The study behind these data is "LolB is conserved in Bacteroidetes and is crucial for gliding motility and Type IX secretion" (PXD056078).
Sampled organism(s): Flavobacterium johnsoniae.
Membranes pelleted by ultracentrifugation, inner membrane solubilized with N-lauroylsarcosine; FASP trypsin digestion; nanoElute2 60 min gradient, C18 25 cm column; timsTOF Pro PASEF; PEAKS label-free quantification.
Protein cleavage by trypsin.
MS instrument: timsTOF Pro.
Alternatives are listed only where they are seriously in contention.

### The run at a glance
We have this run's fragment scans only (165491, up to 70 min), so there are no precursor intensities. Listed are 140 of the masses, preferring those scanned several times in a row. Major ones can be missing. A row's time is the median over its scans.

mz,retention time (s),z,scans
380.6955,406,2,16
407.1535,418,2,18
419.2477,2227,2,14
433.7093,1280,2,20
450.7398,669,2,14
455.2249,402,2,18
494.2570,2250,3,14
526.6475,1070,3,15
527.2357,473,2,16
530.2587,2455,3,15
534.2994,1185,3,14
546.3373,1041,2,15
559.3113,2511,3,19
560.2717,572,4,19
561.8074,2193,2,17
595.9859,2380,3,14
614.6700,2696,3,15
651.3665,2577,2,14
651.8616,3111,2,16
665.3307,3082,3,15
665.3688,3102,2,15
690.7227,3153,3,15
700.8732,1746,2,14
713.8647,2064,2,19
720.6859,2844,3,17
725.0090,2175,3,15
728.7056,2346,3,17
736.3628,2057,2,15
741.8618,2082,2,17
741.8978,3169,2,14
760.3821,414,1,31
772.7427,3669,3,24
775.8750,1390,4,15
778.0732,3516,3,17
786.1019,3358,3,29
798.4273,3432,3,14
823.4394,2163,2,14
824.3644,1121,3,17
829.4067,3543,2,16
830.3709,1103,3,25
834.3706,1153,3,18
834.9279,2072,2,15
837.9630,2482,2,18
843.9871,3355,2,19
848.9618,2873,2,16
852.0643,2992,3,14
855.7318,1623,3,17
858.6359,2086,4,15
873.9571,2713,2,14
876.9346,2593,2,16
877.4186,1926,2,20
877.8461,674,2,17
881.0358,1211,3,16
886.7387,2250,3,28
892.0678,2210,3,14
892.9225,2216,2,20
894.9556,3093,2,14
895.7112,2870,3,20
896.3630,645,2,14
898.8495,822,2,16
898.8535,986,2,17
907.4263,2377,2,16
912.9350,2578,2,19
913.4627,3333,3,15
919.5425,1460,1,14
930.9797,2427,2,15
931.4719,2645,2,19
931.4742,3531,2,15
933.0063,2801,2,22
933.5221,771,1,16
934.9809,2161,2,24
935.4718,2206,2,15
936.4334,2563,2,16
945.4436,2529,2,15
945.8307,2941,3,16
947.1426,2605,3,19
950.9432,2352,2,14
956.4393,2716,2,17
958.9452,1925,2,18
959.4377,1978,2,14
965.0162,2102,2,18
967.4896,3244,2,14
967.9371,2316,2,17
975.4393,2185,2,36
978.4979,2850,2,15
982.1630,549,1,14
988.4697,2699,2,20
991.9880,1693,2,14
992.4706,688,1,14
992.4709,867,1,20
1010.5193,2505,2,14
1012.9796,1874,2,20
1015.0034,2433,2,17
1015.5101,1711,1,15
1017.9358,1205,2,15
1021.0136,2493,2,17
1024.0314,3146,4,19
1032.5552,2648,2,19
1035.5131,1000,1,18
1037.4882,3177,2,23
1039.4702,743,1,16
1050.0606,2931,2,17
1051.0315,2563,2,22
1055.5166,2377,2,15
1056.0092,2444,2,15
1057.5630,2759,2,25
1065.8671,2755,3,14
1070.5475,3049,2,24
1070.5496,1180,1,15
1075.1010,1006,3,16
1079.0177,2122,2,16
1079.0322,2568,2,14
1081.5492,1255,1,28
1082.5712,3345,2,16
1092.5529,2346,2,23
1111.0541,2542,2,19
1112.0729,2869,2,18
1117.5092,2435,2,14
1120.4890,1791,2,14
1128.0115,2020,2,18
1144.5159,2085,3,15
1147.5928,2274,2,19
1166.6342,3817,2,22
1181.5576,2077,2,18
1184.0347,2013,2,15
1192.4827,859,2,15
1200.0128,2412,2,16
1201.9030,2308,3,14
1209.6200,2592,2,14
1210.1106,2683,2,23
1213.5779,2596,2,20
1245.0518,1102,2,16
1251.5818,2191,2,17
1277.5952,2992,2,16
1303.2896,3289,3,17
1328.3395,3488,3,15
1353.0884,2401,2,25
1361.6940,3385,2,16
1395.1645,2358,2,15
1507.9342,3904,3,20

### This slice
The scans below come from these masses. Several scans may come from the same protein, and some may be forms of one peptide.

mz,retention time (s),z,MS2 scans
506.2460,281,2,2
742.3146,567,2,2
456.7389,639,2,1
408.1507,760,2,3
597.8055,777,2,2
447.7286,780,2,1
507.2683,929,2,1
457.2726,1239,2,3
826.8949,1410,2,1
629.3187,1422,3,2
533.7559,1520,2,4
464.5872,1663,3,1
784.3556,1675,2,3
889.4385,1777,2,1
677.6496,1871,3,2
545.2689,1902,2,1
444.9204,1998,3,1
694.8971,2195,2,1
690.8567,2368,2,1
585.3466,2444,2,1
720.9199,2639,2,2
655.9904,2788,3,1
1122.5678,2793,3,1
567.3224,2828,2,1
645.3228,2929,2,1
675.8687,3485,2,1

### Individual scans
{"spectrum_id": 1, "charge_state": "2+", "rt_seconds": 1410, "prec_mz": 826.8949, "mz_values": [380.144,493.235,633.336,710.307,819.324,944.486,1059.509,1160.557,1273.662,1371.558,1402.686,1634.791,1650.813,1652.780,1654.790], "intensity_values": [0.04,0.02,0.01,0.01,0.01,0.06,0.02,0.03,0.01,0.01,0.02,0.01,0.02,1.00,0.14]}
Peptide matches:
1) SYELTDPVDRENSK, 90%
Protein: DUF4421 domain-containing protein (Fjoh_2169, A5FHX0)
Assigned peaks:
380.144 → b3
493.235 → b4
633.336 → y5
944.486 → y8
1059.509 → y9
1160.557 → y10
1273.662 → y11
1402.686 → y12
1652.780 → p

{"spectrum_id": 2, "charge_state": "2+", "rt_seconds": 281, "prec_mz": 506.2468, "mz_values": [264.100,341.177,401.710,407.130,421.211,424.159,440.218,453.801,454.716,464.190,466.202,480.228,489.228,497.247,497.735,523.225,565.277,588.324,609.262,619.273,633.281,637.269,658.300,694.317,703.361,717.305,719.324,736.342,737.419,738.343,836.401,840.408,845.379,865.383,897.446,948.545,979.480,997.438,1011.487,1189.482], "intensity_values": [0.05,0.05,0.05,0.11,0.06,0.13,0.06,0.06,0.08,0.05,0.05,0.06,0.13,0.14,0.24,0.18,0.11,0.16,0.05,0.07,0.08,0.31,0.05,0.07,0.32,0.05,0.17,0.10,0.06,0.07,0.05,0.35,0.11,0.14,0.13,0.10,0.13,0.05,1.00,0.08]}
Peptide matches:
1) NGHDVNVEK, 99%
Protein: Anthranilate synthase component 1 (BKM63_00465, A0A1J7BYM8)
Assigned peaks:
407.130 → b4-NH3
424.159 → b4
440.218 → y8-H2O++
466.202 → HDVN internal
497.247 → p-H2O++
497.735 → p-NH3++
523.225 → b5
588.324 → y5
637.269 → b6
703.361 → y6
719.324 → b7-NH3
736.342 → b7
840.408 → y7
865.383 → b8
897.446 → y8
1011.487 → p

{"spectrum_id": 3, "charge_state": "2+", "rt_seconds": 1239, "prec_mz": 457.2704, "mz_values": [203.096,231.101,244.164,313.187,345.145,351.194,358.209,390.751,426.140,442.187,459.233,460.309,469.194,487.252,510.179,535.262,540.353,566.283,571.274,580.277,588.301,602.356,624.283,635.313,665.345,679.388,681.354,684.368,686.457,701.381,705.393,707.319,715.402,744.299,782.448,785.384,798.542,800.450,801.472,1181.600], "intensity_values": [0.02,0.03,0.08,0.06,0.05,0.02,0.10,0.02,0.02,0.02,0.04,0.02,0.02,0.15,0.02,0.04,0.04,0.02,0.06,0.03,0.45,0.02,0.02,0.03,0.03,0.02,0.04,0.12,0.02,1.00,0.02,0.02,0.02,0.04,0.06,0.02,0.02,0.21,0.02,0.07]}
Peptide matches:
1) LVITENPK, 99%
Protein: Uncharacterized protein (Fjoh_5038, A5F9T4)
Assigned peaks:
244.164 → y2
351.194 → y6++
358.209 → y3
487.252 → y4
571.274 → y5-NH3
588.301 → y5
684.368 → y6-NH3
701.381 → y6
782.448 → y7-H2O
800.450 → y7

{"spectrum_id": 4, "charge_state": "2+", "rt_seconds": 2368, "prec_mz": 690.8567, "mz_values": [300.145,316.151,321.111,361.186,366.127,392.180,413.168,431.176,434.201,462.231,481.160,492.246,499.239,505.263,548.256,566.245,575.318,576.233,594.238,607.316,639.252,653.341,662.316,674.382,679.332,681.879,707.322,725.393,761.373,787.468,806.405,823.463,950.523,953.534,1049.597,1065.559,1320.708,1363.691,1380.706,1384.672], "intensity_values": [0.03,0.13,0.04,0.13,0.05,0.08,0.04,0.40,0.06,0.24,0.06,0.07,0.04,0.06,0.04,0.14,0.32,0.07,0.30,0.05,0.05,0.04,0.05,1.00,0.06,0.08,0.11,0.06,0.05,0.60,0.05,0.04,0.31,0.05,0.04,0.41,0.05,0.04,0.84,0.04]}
Peptide matches:
1) SDIDYIVLTGER, 99%
Protein: DUF4421 domain-containing protein (Fjoh_2169, A5FHX0)
Assigned peaks:
316.151 → b3
361.186 → y3
392.180 → IDY internal
413.168 → b4-H2O
431.176 → b4
462.231 → y4
505.263 → IDYI internal
566.245 → a5
575.318 → y5
576.233 → b5-H2O
594.238 → b5
674.382 → y6
679.332 → a6
707.322 → b6
787.468 → y7
806.405 → b7
950.523 → y8
1065.559 → y9
1380.706 → p

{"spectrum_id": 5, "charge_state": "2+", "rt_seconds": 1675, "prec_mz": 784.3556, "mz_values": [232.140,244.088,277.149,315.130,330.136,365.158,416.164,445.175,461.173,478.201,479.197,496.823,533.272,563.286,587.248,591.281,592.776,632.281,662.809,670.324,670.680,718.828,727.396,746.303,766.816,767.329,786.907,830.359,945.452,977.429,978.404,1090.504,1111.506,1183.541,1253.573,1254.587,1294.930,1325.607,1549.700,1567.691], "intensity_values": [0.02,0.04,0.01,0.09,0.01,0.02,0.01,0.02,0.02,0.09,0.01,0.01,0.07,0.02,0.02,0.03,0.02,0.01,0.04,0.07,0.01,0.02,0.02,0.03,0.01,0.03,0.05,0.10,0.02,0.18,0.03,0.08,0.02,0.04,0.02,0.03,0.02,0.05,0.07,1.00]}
Peptide matches:
1) NEAYIFC(cam)HSVDGR, 99%
Protein: a variant or close relative of Anthranilate synthase component 1 (BKM63_00465, A0A1J7BYM8)
Assigned peaks:
232.140 → y2
244.088 → b2
315.130 → b3
330.136 → y3-NH3
461.173 → b4-NH3
478.201 → b4
533.272 → y5
563.286 → a5
591.281 → b5
662.809 → y11++
670.324 → y6
718.828 → y12-NH3++
830.359 → y7
977.429 → y8
1090.504 → y9
1253.573 → y10
1254.587 → y10 M+1
1567.691 → p

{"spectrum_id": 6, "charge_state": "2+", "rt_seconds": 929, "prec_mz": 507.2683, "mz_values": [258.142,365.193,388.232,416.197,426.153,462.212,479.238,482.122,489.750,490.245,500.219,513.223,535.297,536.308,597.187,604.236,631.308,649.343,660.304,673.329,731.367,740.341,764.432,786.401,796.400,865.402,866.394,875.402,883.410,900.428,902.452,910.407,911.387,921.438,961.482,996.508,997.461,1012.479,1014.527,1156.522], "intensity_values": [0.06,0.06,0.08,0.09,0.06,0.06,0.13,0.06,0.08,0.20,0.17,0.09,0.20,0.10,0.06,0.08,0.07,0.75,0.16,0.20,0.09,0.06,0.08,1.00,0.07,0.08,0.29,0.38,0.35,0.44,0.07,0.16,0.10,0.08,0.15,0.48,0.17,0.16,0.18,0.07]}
Peptide matches:
1) LNHNFNVR, 99%
Protein: DUF4421 domain-containing protein (Fjoh_2169, A5FHX0)
Assigned peaks:
365.193 → b3
388.232 → y3
462.212 → b4-NH3
479.238 → b4
513.223 → NHNF internal
535.297 → y4
649.343 → y5
740.341 → b6
786.401 → y6
883.410 → y7-NH3
900.428 → y7

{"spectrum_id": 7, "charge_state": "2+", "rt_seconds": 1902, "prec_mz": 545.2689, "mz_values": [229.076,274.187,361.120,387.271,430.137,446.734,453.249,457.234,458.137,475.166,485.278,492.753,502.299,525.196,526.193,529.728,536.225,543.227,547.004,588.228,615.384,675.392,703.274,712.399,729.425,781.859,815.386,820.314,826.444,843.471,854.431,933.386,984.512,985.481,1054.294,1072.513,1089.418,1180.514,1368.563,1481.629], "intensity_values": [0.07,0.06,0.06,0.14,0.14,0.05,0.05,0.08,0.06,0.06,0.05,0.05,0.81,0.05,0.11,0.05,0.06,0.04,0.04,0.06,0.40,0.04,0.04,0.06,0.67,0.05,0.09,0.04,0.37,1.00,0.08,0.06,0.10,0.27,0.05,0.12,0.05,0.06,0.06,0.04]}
Peptide matches:
1) DMNNIDLVR, 99%
Protein: Endolytic murein transglycosylase (mltG, A0A1M6WH95)
Assigned peaks:
274.187 → y2
361.120 → b3
387.271 → y3
458.137 → b4-NH3
475.166 → b4
485.278 → y4-NH3
502.299 → y4
615.384 → y5
703.274 → b6
712.399 → y6-NH3
729.425 → y6
826.444 → y7-NH3
843.471 → y7

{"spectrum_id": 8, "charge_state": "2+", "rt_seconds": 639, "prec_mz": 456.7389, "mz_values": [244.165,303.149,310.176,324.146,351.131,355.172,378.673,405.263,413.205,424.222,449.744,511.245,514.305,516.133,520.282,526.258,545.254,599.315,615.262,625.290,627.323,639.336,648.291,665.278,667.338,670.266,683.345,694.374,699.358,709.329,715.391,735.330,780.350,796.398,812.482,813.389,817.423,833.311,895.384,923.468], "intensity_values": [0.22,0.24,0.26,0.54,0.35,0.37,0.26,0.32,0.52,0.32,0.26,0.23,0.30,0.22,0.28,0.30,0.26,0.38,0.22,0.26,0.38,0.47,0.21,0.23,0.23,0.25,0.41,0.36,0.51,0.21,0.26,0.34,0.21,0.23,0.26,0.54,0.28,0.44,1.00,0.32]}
Peptide matches:
1) VNTHWQK, 90%
Protein: DUF4421 domain-containing protein (Fjoh_2169, A5FHX0)
Assigned peaks:
699.358 → y5
813.389 → y6

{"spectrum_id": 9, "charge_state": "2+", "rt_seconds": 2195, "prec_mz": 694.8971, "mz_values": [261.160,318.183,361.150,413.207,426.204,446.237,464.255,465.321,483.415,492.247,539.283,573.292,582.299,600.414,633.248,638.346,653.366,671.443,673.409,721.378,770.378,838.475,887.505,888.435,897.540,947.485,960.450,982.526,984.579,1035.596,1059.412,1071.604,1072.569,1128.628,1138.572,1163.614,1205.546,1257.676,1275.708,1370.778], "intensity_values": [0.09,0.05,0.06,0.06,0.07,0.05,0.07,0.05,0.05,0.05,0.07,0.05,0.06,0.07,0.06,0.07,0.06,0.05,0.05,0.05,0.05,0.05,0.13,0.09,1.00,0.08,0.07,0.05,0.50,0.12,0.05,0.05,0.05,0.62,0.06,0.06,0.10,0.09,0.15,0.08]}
Peptide matches:
1) IFGSSPEAQIIVK, 99%
Protein: Anthranilate synthase component 1 (BKM63_00465, A0A1J7BYM8)
Assigned peaks:
261.160 → b2
318.183 → b3
464.255 → a5
492.247 → b5
539.283 → PEAQI internal
600.414 → y5
638.346 → y12++
671.443 → y6
897.540 → y8
984.579 → y9
1071.604 → y10
1128.628 → y11
1257.676 → y12-H2O
1275.708 → y12

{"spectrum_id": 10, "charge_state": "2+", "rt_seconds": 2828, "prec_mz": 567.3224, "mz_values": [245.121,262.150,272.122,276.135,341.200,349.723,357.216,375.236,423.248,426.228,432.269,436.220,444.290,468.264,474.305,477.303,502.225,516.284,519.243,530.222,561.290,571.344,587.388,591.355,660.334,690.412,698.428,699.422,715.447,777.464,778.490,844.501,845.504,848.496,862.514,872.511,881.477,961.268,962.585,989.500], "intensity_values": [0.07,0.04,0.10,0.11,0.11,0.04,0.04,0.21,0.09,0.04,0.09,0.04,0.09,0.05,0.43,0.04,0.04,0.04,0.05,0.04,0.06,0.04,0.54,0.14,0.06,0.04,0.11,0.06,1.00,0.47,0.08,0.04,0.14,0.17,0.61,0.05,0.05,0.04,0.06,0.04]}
Peptide matches:
1) GDVFQLVLSR, 99%
Protein: Anthranilate synthase component 1 (BKM63_00465, A0A1J7BYM8)
Assigned peaks:
245.121 → y2-NH3
262.150 → y2
272.122 → b3
276.135 → FQ internal
375.236 → y3
423.248 → y7-NH3++
474.305 → y4
530.222 → b5-NH3
587.388 → y5
660.334 → b6
698.428 → y6-NH3
715.447 → y6
844.501 → y7-H2O
862.514 → y7

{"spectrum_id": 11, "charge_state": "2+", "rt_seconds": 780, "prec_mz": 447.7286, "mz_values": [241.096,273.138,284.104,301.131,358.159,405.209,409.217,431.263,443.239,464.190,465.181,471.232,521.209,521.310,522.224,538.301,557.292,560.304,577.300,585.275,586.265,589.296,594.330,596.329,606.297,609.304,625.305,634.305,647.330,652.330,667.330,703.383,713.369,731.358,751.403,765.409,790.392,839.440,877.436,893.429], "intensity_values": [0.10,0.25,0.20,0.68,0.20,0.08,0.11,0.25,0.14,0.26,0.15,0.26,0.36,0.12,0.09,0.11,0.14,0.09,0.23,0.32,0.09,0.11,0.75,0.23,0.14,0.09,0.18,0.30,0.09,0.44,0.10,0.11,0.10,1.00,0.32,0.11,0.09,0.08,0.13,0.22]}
Peptide matches:
1) YHYGINK, 95%
Protein: DUF4421 domain-containing protein (Fjoh_2169, A5FHX0)
Assigned peaks:
273.138 → a2
301.131 → b2
431.263 → y4
464.190 → b3
521.209 → b4
577.300 → y5-NH3
594.330 → y5
634.305 → b5

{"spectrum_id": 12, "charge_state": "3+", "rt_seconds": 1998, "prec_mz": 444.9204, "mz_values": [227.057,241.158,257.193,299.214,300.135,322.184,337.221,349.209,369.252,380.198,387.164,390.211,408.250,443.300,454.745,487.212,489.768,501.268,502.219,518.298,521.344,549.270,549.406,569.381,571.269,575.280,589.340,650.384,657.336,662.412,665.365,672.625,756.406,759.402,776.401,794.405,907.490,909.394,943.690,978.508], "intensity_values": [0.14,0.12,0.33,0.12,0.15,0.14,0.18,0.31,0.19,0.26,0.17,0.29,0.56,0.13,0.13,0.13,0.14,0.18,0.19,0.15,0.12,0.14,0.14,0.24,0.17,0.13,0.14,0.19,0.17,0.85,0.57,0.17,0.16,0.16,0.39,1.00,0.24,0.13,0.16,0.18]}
Peptide matches:
1) QLIAIEFQDKK, 99%
Protein: Uncharacterized protein (Fjoh_5038, A5F9T4)
Assigned peaks:
337.221 → b3-H2O
489.768 → y8++
501.268 → y4-NH3
518.298 → y4
521.344 → b5-H2O
650.384 → b6-H2O
665.365 → y5
776.401 → y6-H2O
794.405 → y6
907.490 → y7

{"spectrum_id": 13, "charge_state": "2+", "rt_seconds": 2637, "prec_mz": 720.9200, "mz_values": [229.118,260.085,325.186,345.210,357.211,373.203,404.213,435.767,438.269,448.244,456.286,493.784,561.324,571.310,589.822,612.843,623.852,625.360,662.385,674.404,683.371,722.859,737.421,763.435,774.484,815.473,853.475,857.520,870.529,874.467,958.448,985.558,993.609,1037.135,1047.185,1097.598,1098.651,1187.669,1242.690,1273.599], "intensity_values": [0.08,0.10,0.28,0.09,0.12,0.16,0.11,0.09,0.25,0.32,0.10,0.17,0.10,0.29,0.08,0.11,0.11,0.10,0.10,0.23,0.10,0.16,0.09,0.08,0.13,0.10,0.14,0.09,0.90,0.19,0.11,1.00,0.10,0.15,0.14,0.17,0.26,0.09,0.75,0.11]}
Peptide matches:
1) VVGSIDPVLLSDVK, 99%
Protein: Uncharacterized protein (Fjoh_3614, A5FDT9)
Assigned peaks:
229.118 → ID internal
325.186 → b4-H2O
357.211 → VGSI internal
435.767 → y8++
438.269 → b5-H2O
448.244 → y4
456.286 → b5
561.324 → y5
571.310 → b6
612.843 → y12-H2O++
625.360 → PVLLSD internal
662.385 → y13-H2O++
674.404 → y6
870.529 → y8
985.558 → y9
993.609 → b10
1098.651 → y10
1242.690 → y12

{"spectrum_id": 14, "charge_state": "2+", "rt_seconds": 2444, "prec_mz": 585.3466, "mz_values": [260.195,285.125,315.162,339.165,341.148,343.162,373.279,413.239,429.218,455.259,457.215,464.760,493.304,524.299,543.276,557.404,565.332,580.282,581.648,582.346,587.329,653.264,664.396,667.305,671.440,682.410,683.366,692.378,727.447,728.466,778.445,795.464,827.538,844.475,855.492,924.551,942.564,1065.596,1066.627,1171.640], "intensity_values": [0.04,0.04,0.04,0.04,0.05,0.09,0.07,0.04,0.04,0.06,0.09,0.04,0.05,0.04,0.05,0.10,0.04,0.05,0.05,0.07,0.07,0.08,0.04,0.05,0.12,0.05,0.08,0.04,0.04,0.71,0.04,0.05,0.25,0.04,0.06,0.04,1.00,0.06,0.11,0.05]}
Peptide matches:
1) NIDVGNALLIK, 99%
Protein: Uncharacterized protein (Fjoh_3614, A5FDT9)
Assigned peaks:
260.195 → y2
315.162 → a3
343.162 → b3
373.279 → y3
557.404 → y5
667.305 → b7-NH3
671.440 → y6
728.466 → y7
827.538 → y8
924.551 → y9-H2O
942.564 → y9

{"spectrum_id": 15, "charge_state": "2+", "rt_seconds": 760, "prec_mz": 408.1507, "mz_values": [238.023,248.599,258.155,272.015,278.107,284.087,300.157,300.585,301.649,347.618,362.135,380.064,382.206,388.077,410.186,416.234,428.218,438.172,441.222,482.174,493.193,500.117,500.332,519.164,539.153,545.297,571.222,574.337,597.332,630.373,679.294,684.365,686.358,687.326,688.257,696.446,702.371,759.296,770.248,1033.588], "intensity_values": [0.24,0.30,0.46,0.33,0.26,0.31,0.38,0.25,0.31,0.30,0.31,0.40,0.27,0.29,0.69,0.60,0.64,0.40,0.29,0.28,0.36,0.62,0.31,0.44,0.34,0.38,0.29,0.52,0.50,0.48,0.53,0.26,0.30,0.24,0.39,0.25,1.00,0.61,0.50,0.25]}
Peptide matches: no peptide assigned

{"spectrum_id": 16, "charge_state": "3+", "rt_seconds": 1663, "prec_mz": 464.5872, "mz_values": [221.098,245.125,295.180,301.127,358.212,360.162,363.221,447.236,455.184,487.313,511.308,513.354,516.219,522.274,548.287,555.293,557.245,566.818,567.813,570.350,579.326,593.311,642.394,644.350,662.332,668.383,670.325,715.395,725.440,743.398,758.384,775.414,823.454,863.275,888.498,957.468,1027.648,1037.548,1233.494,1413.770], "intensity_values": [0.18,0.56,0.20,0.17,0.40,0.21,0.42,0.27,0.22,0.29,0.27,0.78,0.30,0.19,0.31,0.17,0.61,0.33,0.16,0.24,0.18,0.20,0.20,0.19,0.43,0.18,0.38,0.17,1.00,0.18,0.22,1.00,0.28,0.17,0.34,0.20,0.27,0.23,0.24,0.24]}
Peptide matches:
1) MKPFILNTHYK, 99%
Protein: Anthranilate synthase component 1 (BKM63_00465, A0A1J7BYM8)
Assigned peaks:
358.212 → PFI internal
447.236 → y3
548.287 → y4
566.818 → y9++
662.332 → y5
758.384 → y6-NH3
775.414 → y6
888.498 → y7

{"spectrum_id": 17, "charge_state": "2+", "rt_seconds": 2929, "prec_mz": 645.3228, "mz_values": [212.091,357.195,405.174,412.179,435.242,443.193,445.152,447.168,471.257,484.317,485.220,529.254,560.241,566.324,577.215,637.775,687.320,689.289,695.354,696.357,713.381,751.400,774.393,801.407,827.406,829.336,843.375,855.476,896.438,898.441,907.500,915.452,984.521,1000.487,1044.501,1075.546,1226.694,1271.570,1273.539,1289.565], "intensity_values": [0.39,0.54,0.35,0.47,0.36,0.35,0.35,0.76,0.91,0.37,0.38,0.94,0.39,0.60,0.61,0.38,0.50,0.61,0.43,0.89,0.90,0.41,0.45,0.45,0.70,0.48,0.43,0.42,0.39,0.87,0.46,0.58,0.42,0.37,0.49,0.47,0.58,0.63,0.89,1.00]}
Peptide matches:
1) ALNTALEMAENI, 90%
Protein: a variant or close relative of Anthranilate synthase component 1 (BKM63_00465, A0A1J7BYM8)
Assigned peaks:
471.257 → b5
560.241 → y5-NH3
566.324 → b6-H2O
689.289 → y6-NH3
696.357 → b7-NH3
713.381 → b7
827.406 → b8-NH3
898.441 → b9-NH3
915.452 → b9
1044.501 → b10

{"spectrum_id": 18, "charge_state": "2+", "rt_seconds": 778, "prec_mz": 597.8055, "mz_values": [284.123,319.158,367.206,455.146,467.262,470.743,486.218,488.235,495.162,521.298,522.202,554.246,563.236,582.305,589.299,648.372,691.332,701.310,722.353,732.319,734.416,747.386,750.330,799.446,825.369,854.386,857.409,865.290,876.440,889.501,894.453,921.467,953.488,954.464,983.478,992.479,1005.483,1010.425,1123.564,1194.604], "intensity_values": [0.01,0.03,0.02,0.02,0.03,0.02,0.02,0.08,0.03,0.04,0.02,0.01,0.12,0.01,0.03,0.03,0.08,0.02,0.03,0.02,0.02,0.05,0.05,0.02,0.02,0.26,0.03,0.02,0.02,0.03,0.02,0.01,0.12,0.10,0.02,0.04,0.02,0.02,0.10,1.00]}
Peptide matches:
1) AGIVYKDEN(deam)GK, 55%
2) other, 45%
Protein: DUF4421 domain-containing protein (Fjoh_2169, A5FHX0), if the peptide is right
Assigned peaks:
319.158 → y3
563.236 → y5
589.299 → p-NH3++
691.332 → y6
854.386 → y7
876.440 → b8
1123.564 → y10
1194.604 → p

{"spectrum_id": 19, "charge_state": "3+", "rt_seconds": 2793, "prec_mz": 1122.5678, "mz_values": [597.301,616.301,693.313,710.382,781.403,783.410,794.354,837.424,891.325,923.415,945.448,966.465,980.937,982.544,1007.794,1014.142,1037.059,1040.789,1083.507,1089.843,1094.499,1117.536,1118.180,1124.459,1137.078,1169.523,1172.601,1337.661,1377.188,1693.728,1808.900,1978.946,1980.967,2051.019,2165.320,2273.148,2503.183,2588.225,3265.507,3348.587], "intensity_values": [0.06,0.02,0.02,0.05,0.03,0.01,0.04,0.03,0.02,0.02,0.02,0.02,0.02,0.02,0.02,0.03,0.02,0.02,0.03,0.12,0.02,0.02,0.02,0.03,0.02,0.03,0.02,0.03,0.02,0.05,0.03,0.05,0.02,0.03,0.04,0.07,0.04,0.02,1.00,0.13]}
Peptide matches: unidentified

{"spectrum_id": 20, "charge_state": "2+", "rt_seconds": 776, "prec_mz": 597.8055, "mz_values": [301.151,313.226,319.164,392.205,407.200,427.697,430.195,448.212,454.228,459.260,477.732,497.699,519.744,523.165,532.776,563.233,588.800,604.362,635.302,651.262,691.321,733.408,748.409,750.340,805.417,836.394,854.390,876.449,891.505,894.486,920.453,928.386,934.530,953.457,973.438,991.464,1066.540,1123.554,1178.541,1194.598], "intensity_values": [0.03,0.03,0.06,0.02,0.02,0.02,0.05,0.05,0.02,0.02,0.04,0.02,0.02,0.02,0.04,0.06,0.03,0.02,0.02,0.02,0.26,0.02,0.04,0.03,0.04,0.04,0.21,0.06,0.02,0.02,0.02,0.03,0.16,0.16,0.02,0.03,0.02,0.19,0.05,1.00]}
Peptide matches:
1) AGIVYKDEN(deam)GK, 98%
Protein: DUF4421 domain-containing protein (Fjoh_2169, A5FHX0)
Assigned peaks:
301.151 → y3-H2O
319.164 → y3
427.697 → y7++
430.195 → y4-H2O
448.212 → y4
563.233 → y5
588.800 → p-H2O++
691.321 → y6
836.394 → y7-H2O
854.390 → y7
876.449 → b8
953.457 → y8
991.464 → b9
1066.540 → y9
1123.554 → y10
1194.598 → p

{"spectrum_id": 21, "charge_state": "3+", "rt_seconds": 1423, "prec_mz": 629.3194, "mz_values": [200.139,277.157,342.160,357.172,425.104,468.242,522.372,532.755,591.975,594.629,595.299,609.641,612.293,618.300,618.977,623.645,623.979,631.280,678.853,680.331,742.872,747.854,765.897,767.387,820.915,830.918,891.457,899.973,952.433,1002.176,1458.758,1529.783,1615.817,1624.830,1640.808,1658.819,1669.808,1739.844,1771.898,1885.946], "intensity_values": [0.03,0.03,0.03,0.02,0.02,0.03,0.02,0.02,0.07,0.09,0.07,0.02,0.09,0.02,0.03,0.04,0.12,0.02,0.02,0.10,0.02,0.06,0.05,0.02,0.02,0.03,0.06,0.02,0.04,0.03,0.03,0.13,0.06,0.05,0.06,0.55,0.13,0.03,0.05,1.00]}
Peptide matches:
1) NIEAVHRDQDLAFTEK, 99%
Protein: Uncharacterized protein (Fjoh_5038, A5F9T4)
Assigned peaks:
200.139 → a2
357.172 → b3
468.242 → b8++
595.299 → y5
623.645 → p-NH3+++
680.331 → y11++
820.915 → y14-H2O++
1458.758 → y12
1529.783 → y13
1640.808 → y14-H2O
1658.819 → y14
1739.844 → b15
1771.898 → y15
1885.946 → p

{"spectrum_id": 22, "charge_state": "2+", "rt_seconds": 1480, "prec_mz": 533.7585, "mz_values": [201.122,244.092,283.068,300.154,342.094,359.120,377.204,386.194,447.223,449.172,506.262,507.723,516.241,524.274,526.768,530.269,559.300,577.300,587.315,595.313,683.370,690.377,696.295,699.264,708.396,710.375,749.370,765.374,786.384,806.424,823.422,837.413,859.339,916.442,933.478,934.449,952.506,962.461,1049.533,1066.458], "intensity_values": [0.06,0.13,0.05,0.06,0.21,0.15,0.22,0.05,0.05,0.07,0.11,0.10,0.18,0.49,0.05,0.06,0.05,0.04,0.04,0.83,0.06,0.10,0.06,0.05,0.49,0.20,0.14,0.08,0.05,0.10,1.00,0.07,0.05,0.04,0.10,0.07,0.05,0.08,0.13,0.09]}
Peptide matches:
1) DQDLAFTEK, 99%
Protein: Uncharacterized protein (Fjoh_5038, A5F9T4)
Assigned peaks:
244.092 → b2
300.154 → DLA internal
342.094 → b3-NH3
359.120 → b3
377.204 → y3
447.223 → DLAF internal
506.262 → y4-H2O
524.274 → y4
577.300 → y5-H2O
595.313 → y5
690.377 → y6-H2O
708.396 → y6
823.422 → y7
933.478 → y8-H2O
934.449 → y8-NH3

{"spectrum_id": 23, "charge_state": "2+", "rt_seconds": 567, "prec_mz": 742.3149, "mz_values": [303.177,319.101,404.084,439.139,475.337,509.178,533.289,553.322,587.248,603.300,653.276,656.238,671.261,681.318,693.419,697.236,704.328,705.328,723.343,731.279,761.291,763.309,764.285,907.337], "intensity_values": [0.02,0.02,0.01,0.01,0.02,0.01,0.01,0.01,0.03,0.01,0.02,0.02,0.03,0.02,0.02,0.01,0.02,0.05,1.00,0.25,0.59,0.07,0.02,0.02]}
Peptide matches: no peptide assigned

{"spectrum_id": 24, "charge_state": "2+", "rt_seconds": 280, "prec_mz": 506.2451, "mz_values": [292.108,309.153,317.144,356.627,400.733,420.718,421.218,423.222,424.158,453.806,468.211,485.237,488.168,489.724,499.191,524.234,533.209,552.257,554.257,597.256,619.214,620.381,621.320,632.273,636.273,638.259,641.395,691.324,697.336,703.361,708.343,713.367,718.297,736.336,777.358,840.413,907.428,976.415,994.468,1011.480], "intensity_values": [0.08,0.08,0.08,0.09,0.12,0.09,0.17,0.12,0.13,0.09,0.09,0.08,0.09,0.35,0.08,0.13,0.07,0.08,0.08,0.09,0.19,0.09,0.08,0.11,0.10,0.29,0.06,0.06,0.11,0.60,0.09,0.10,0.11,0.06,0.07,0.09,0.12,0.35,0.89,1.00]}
Same precursor as scan 2 and at about the same time. Shared peaks include scan 2's b4, b7, y6 and y7.
Peptide matches:
1) NGHDVNVEK, 99%
Protein: Anthranilate synthase component 1 (BKM63_00465, A0A1J7BYM8)
Assigned peaks:
292.108 → b3-NH3
420.718 → y7++
424.158 → b4
703.361 → y6
708.343 → a7
736.336 → b7
840.413 → y7
1011.480 → p

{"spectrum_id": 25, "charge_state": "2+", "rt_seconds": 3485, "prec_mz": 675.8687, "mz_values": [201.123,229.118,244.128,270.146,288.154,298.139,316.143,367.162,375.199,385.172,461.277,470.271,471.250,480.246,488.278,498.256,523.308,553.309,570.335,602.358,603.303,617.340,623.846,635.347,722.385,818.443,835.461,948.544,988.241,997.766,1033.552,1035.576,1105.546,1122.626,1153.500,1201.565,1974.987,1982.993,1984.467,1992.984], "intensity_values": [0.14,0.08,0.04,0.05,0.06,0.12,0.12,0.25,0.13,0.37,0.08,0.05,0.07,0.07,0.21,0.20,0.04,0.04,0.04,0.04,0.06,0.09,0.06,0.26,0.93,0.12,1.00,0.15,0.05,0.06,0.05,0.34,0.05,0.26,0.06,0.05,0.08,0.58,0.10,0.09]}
Peptide matches:
1) DLSSILSFINNK, 99%
Protein: Uncharacterized protein (Fjoh_5038, A5F9T4)
Assigned peaks:
201.123 → a2
229.118 → b2
244.128 → y2-NH3
288.154 → a3
298.139 → b3-H2O
316.143 → b3
375.199 → y3
385.172 → b4-H2O
470.271 → y4-H2O
471.250 → y4-NH3
488.278 → y4
498.256 → b5-H2O
635.347 → y5
722.385 → y6
818.443 → y7-NH3
835.461 → y7
948.544 → y8
1035.576 → y9
1122.626 → y10

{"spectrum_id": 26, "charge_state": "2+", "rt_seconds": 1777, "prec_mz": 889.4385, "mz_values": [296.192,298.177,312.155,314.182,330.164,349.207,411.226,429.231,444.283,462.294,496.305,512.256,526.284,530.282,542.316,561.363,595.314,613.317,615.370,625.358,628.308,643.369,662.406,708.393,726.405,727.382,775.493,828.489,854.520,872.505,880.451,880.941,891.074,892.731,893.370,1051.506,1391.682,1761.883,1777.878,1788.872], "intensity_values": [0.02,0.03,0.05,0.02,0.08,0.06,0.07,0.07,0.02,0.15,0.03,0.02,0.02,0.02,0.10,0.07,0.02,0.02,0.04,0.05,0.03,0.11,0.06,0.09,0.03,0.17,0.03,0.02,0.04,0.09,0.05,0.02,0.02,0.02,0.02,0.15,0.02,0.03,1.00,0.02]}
Peptide matches:
1) EVYVHVPTGANYSDVK, 60%
2) other, 40%
Protein: Endolytic murein transglycosylase (mltG, A0A1M6WH95), if the peptide is right
Assigned peaks:
628.308 → b5
727.382 → b6
880.451 → p-H2O++
880.941 → p-NH3++
1051.506 → y10
1777.878 → p

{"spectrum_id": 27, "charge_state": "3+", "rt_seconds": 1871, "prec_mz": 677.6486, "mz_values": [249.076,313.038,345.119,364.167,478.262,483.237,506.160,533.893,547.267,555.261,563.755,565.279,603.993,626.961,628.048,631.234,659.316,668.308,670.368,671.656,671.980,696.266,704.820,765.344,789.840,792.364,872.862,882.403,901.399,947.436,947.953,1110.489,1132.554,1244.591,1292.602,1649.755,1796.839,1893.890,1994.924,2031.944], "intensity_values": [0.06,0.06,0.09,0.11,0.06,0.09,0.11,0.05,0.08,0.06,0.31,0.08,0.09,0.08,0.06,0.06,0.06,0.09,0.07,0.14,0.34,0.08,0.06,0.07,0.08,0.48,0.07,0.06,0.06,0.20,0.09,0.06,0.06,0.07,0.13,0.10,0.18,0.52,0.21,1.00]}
Peptide matches:
1) HPFLEYDSHINC(cam)TELR, 90%
Protein: Uncharacterized protein (Fjoh_3614, A5FDT9)
Assigned peaks:
563.755 → b9++
565.279 → y9++
668.308 → b11-H2O++
671.656 → p-H2O+++
671.980 → p-NH3+++
792.364 → y6
947.436 → y15++
1244.591 → y10
1649.755 → y13
1796.839 → y14
1893.890 → y15

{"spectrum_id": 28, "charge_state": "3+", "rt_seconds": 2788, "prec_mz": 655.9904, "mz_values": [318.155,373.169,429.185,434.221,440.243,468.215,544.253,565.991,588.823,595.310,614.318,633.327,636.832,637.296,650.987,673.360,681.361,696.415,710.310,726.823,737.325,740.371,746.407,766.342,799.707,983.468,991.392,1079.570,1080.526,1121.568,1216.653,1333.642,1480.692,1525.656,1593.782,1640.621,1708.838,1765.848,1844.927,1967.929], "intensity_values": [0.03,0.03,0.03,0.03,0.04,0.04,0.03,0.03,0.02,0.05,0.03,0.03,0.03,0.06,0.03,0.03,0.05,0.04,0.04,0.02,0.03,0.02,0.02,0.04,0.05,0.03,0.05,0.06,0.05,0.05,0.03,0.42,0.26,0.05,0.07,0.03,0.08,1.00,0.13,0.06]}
Peptide matches:
1) SLGDLFPDNLKEDFAER, 99%
Protein: Uncharacterized protein (Fjoh_3614, A5FDT9)
Assigned peaks:
373.169 → b4
633.327 → b6
637.296 → y5
766.342 → y6
1121.568 → y9
1333.642 → y11
1480.692 → y12
1593.782 → y13
1708.838 → y14
1765.848 → y15

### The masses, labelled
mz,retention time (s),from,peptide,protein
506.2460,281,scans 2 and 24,NGHDVNVEK,Anthranilate synthase component 1 (A0A1J7BYM8)
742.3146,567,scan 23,unknown,-
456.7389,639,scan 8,VNTHWQK,DUF4421 domain-containing protein (A5FHX0)
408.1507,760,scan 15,unknown,-
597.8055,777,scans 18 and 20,AGIVYKDEN(deam)GK,DUF4421 domain-containing protein (A5FHX0)
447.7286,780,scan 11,YHYGINK,DUF4421 domain-containing protein (A5FHX0)
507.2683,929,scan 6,LNHNFNVR,DUF4421 domain-containing protein (A5FHX0)
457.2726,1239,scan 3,LVITENPK,Uncharacterized protein (A5F9T4)
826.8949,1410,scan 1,SYELTDPVDRENSK,DUF4421 domain-containing protein (A5FHX0)
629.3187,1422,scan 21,NIEAVHRDQDLAFTEK,Uncharacterized protein (A5F9T4)
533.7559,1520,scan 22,DQDLAFTEK,Uncharacterized protein (A5F9T4)
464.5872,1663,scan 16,MKPFILNTHYK,Anthranilate synthase component 1 (A0A1J7BYM8)
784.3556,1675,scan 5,NEAYIFC(cam)HSVDGR,a variant or close relative of Anthranilate synthase component 1 (A0A1J7BYM8)
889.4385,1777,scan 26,EVYVHVPTGANYSDVK (uncertain),"mltG, if the peptide is right"
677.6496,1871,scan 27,HPFLEYDSHINC(cam)TELR,Uncharacterized protein (A5FDT9)
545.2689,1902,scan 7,DMNNIDLVR,mltG
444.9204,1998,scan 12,QLIAIEFQDKK,Uncharacterized protein (A5F9T4)
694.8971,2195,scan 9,IFGSSPEAQIIVK,Anthranilate synthase component 1 (A0A1J7BYM8)
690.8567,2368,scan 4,SDIDYIVLTGER,DUF4421 domain-containing protein (A5FHX0)
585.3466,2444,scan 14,NIDVGNALLIK,Uncharacterized protein (A5FDT9)
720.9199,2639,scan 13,VVGSIDPVLLSDVK,Uncharacterized protein (A5FDT9)
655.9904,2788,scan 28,SLGDLFPDNLKEDFAER,Uncharacterized protein (A5FDT9)
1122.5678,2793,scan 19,unknown,-
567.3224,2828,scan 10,GDVFQLVLSR,Anthranilate synthase component 1 (A0A1J7BYM8)
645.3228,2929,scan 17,ALNTALEMAENI,a variant or close relative of Anthranilate synthase component 1 (A0A1J7BYM8)
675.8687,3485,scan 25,DLSSILSFINNK,Uncharacterized protein (A5F9T4)

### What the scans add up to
- Scans 1, 4, 6, 8, 11 and 20: 6 peptides of DUF4421 domain-containing protein (Fjoh_2169, A5FHX0). These scans cover residues 55-62, 85-98, 186-203 and 337-355 of its 409 residues. Scan 18 may belong here too.
- Scans 2, 5, 9, 10, 16, 17 and 24: 6 peptides of Anthranilate synthase component 1 (BKM63_00465, A0A1J7BYM8) or of its close relatives.
- Scans 3, 12, 21, 22 and 25: 5 peptides of Uncharacterized protein (Fjoh_5038, A5F9T4). These scans cover residues 7-17, 53-68, 87-98 and 162-169 of its 169 residues.
- Scans 13, 14, 27 and 28: 4 peptides of Uncharacterized protein (Fjoh_3614, A5FDT9). These scans cover residues 2-29, 84-99 and 117-130 of its 150 residues.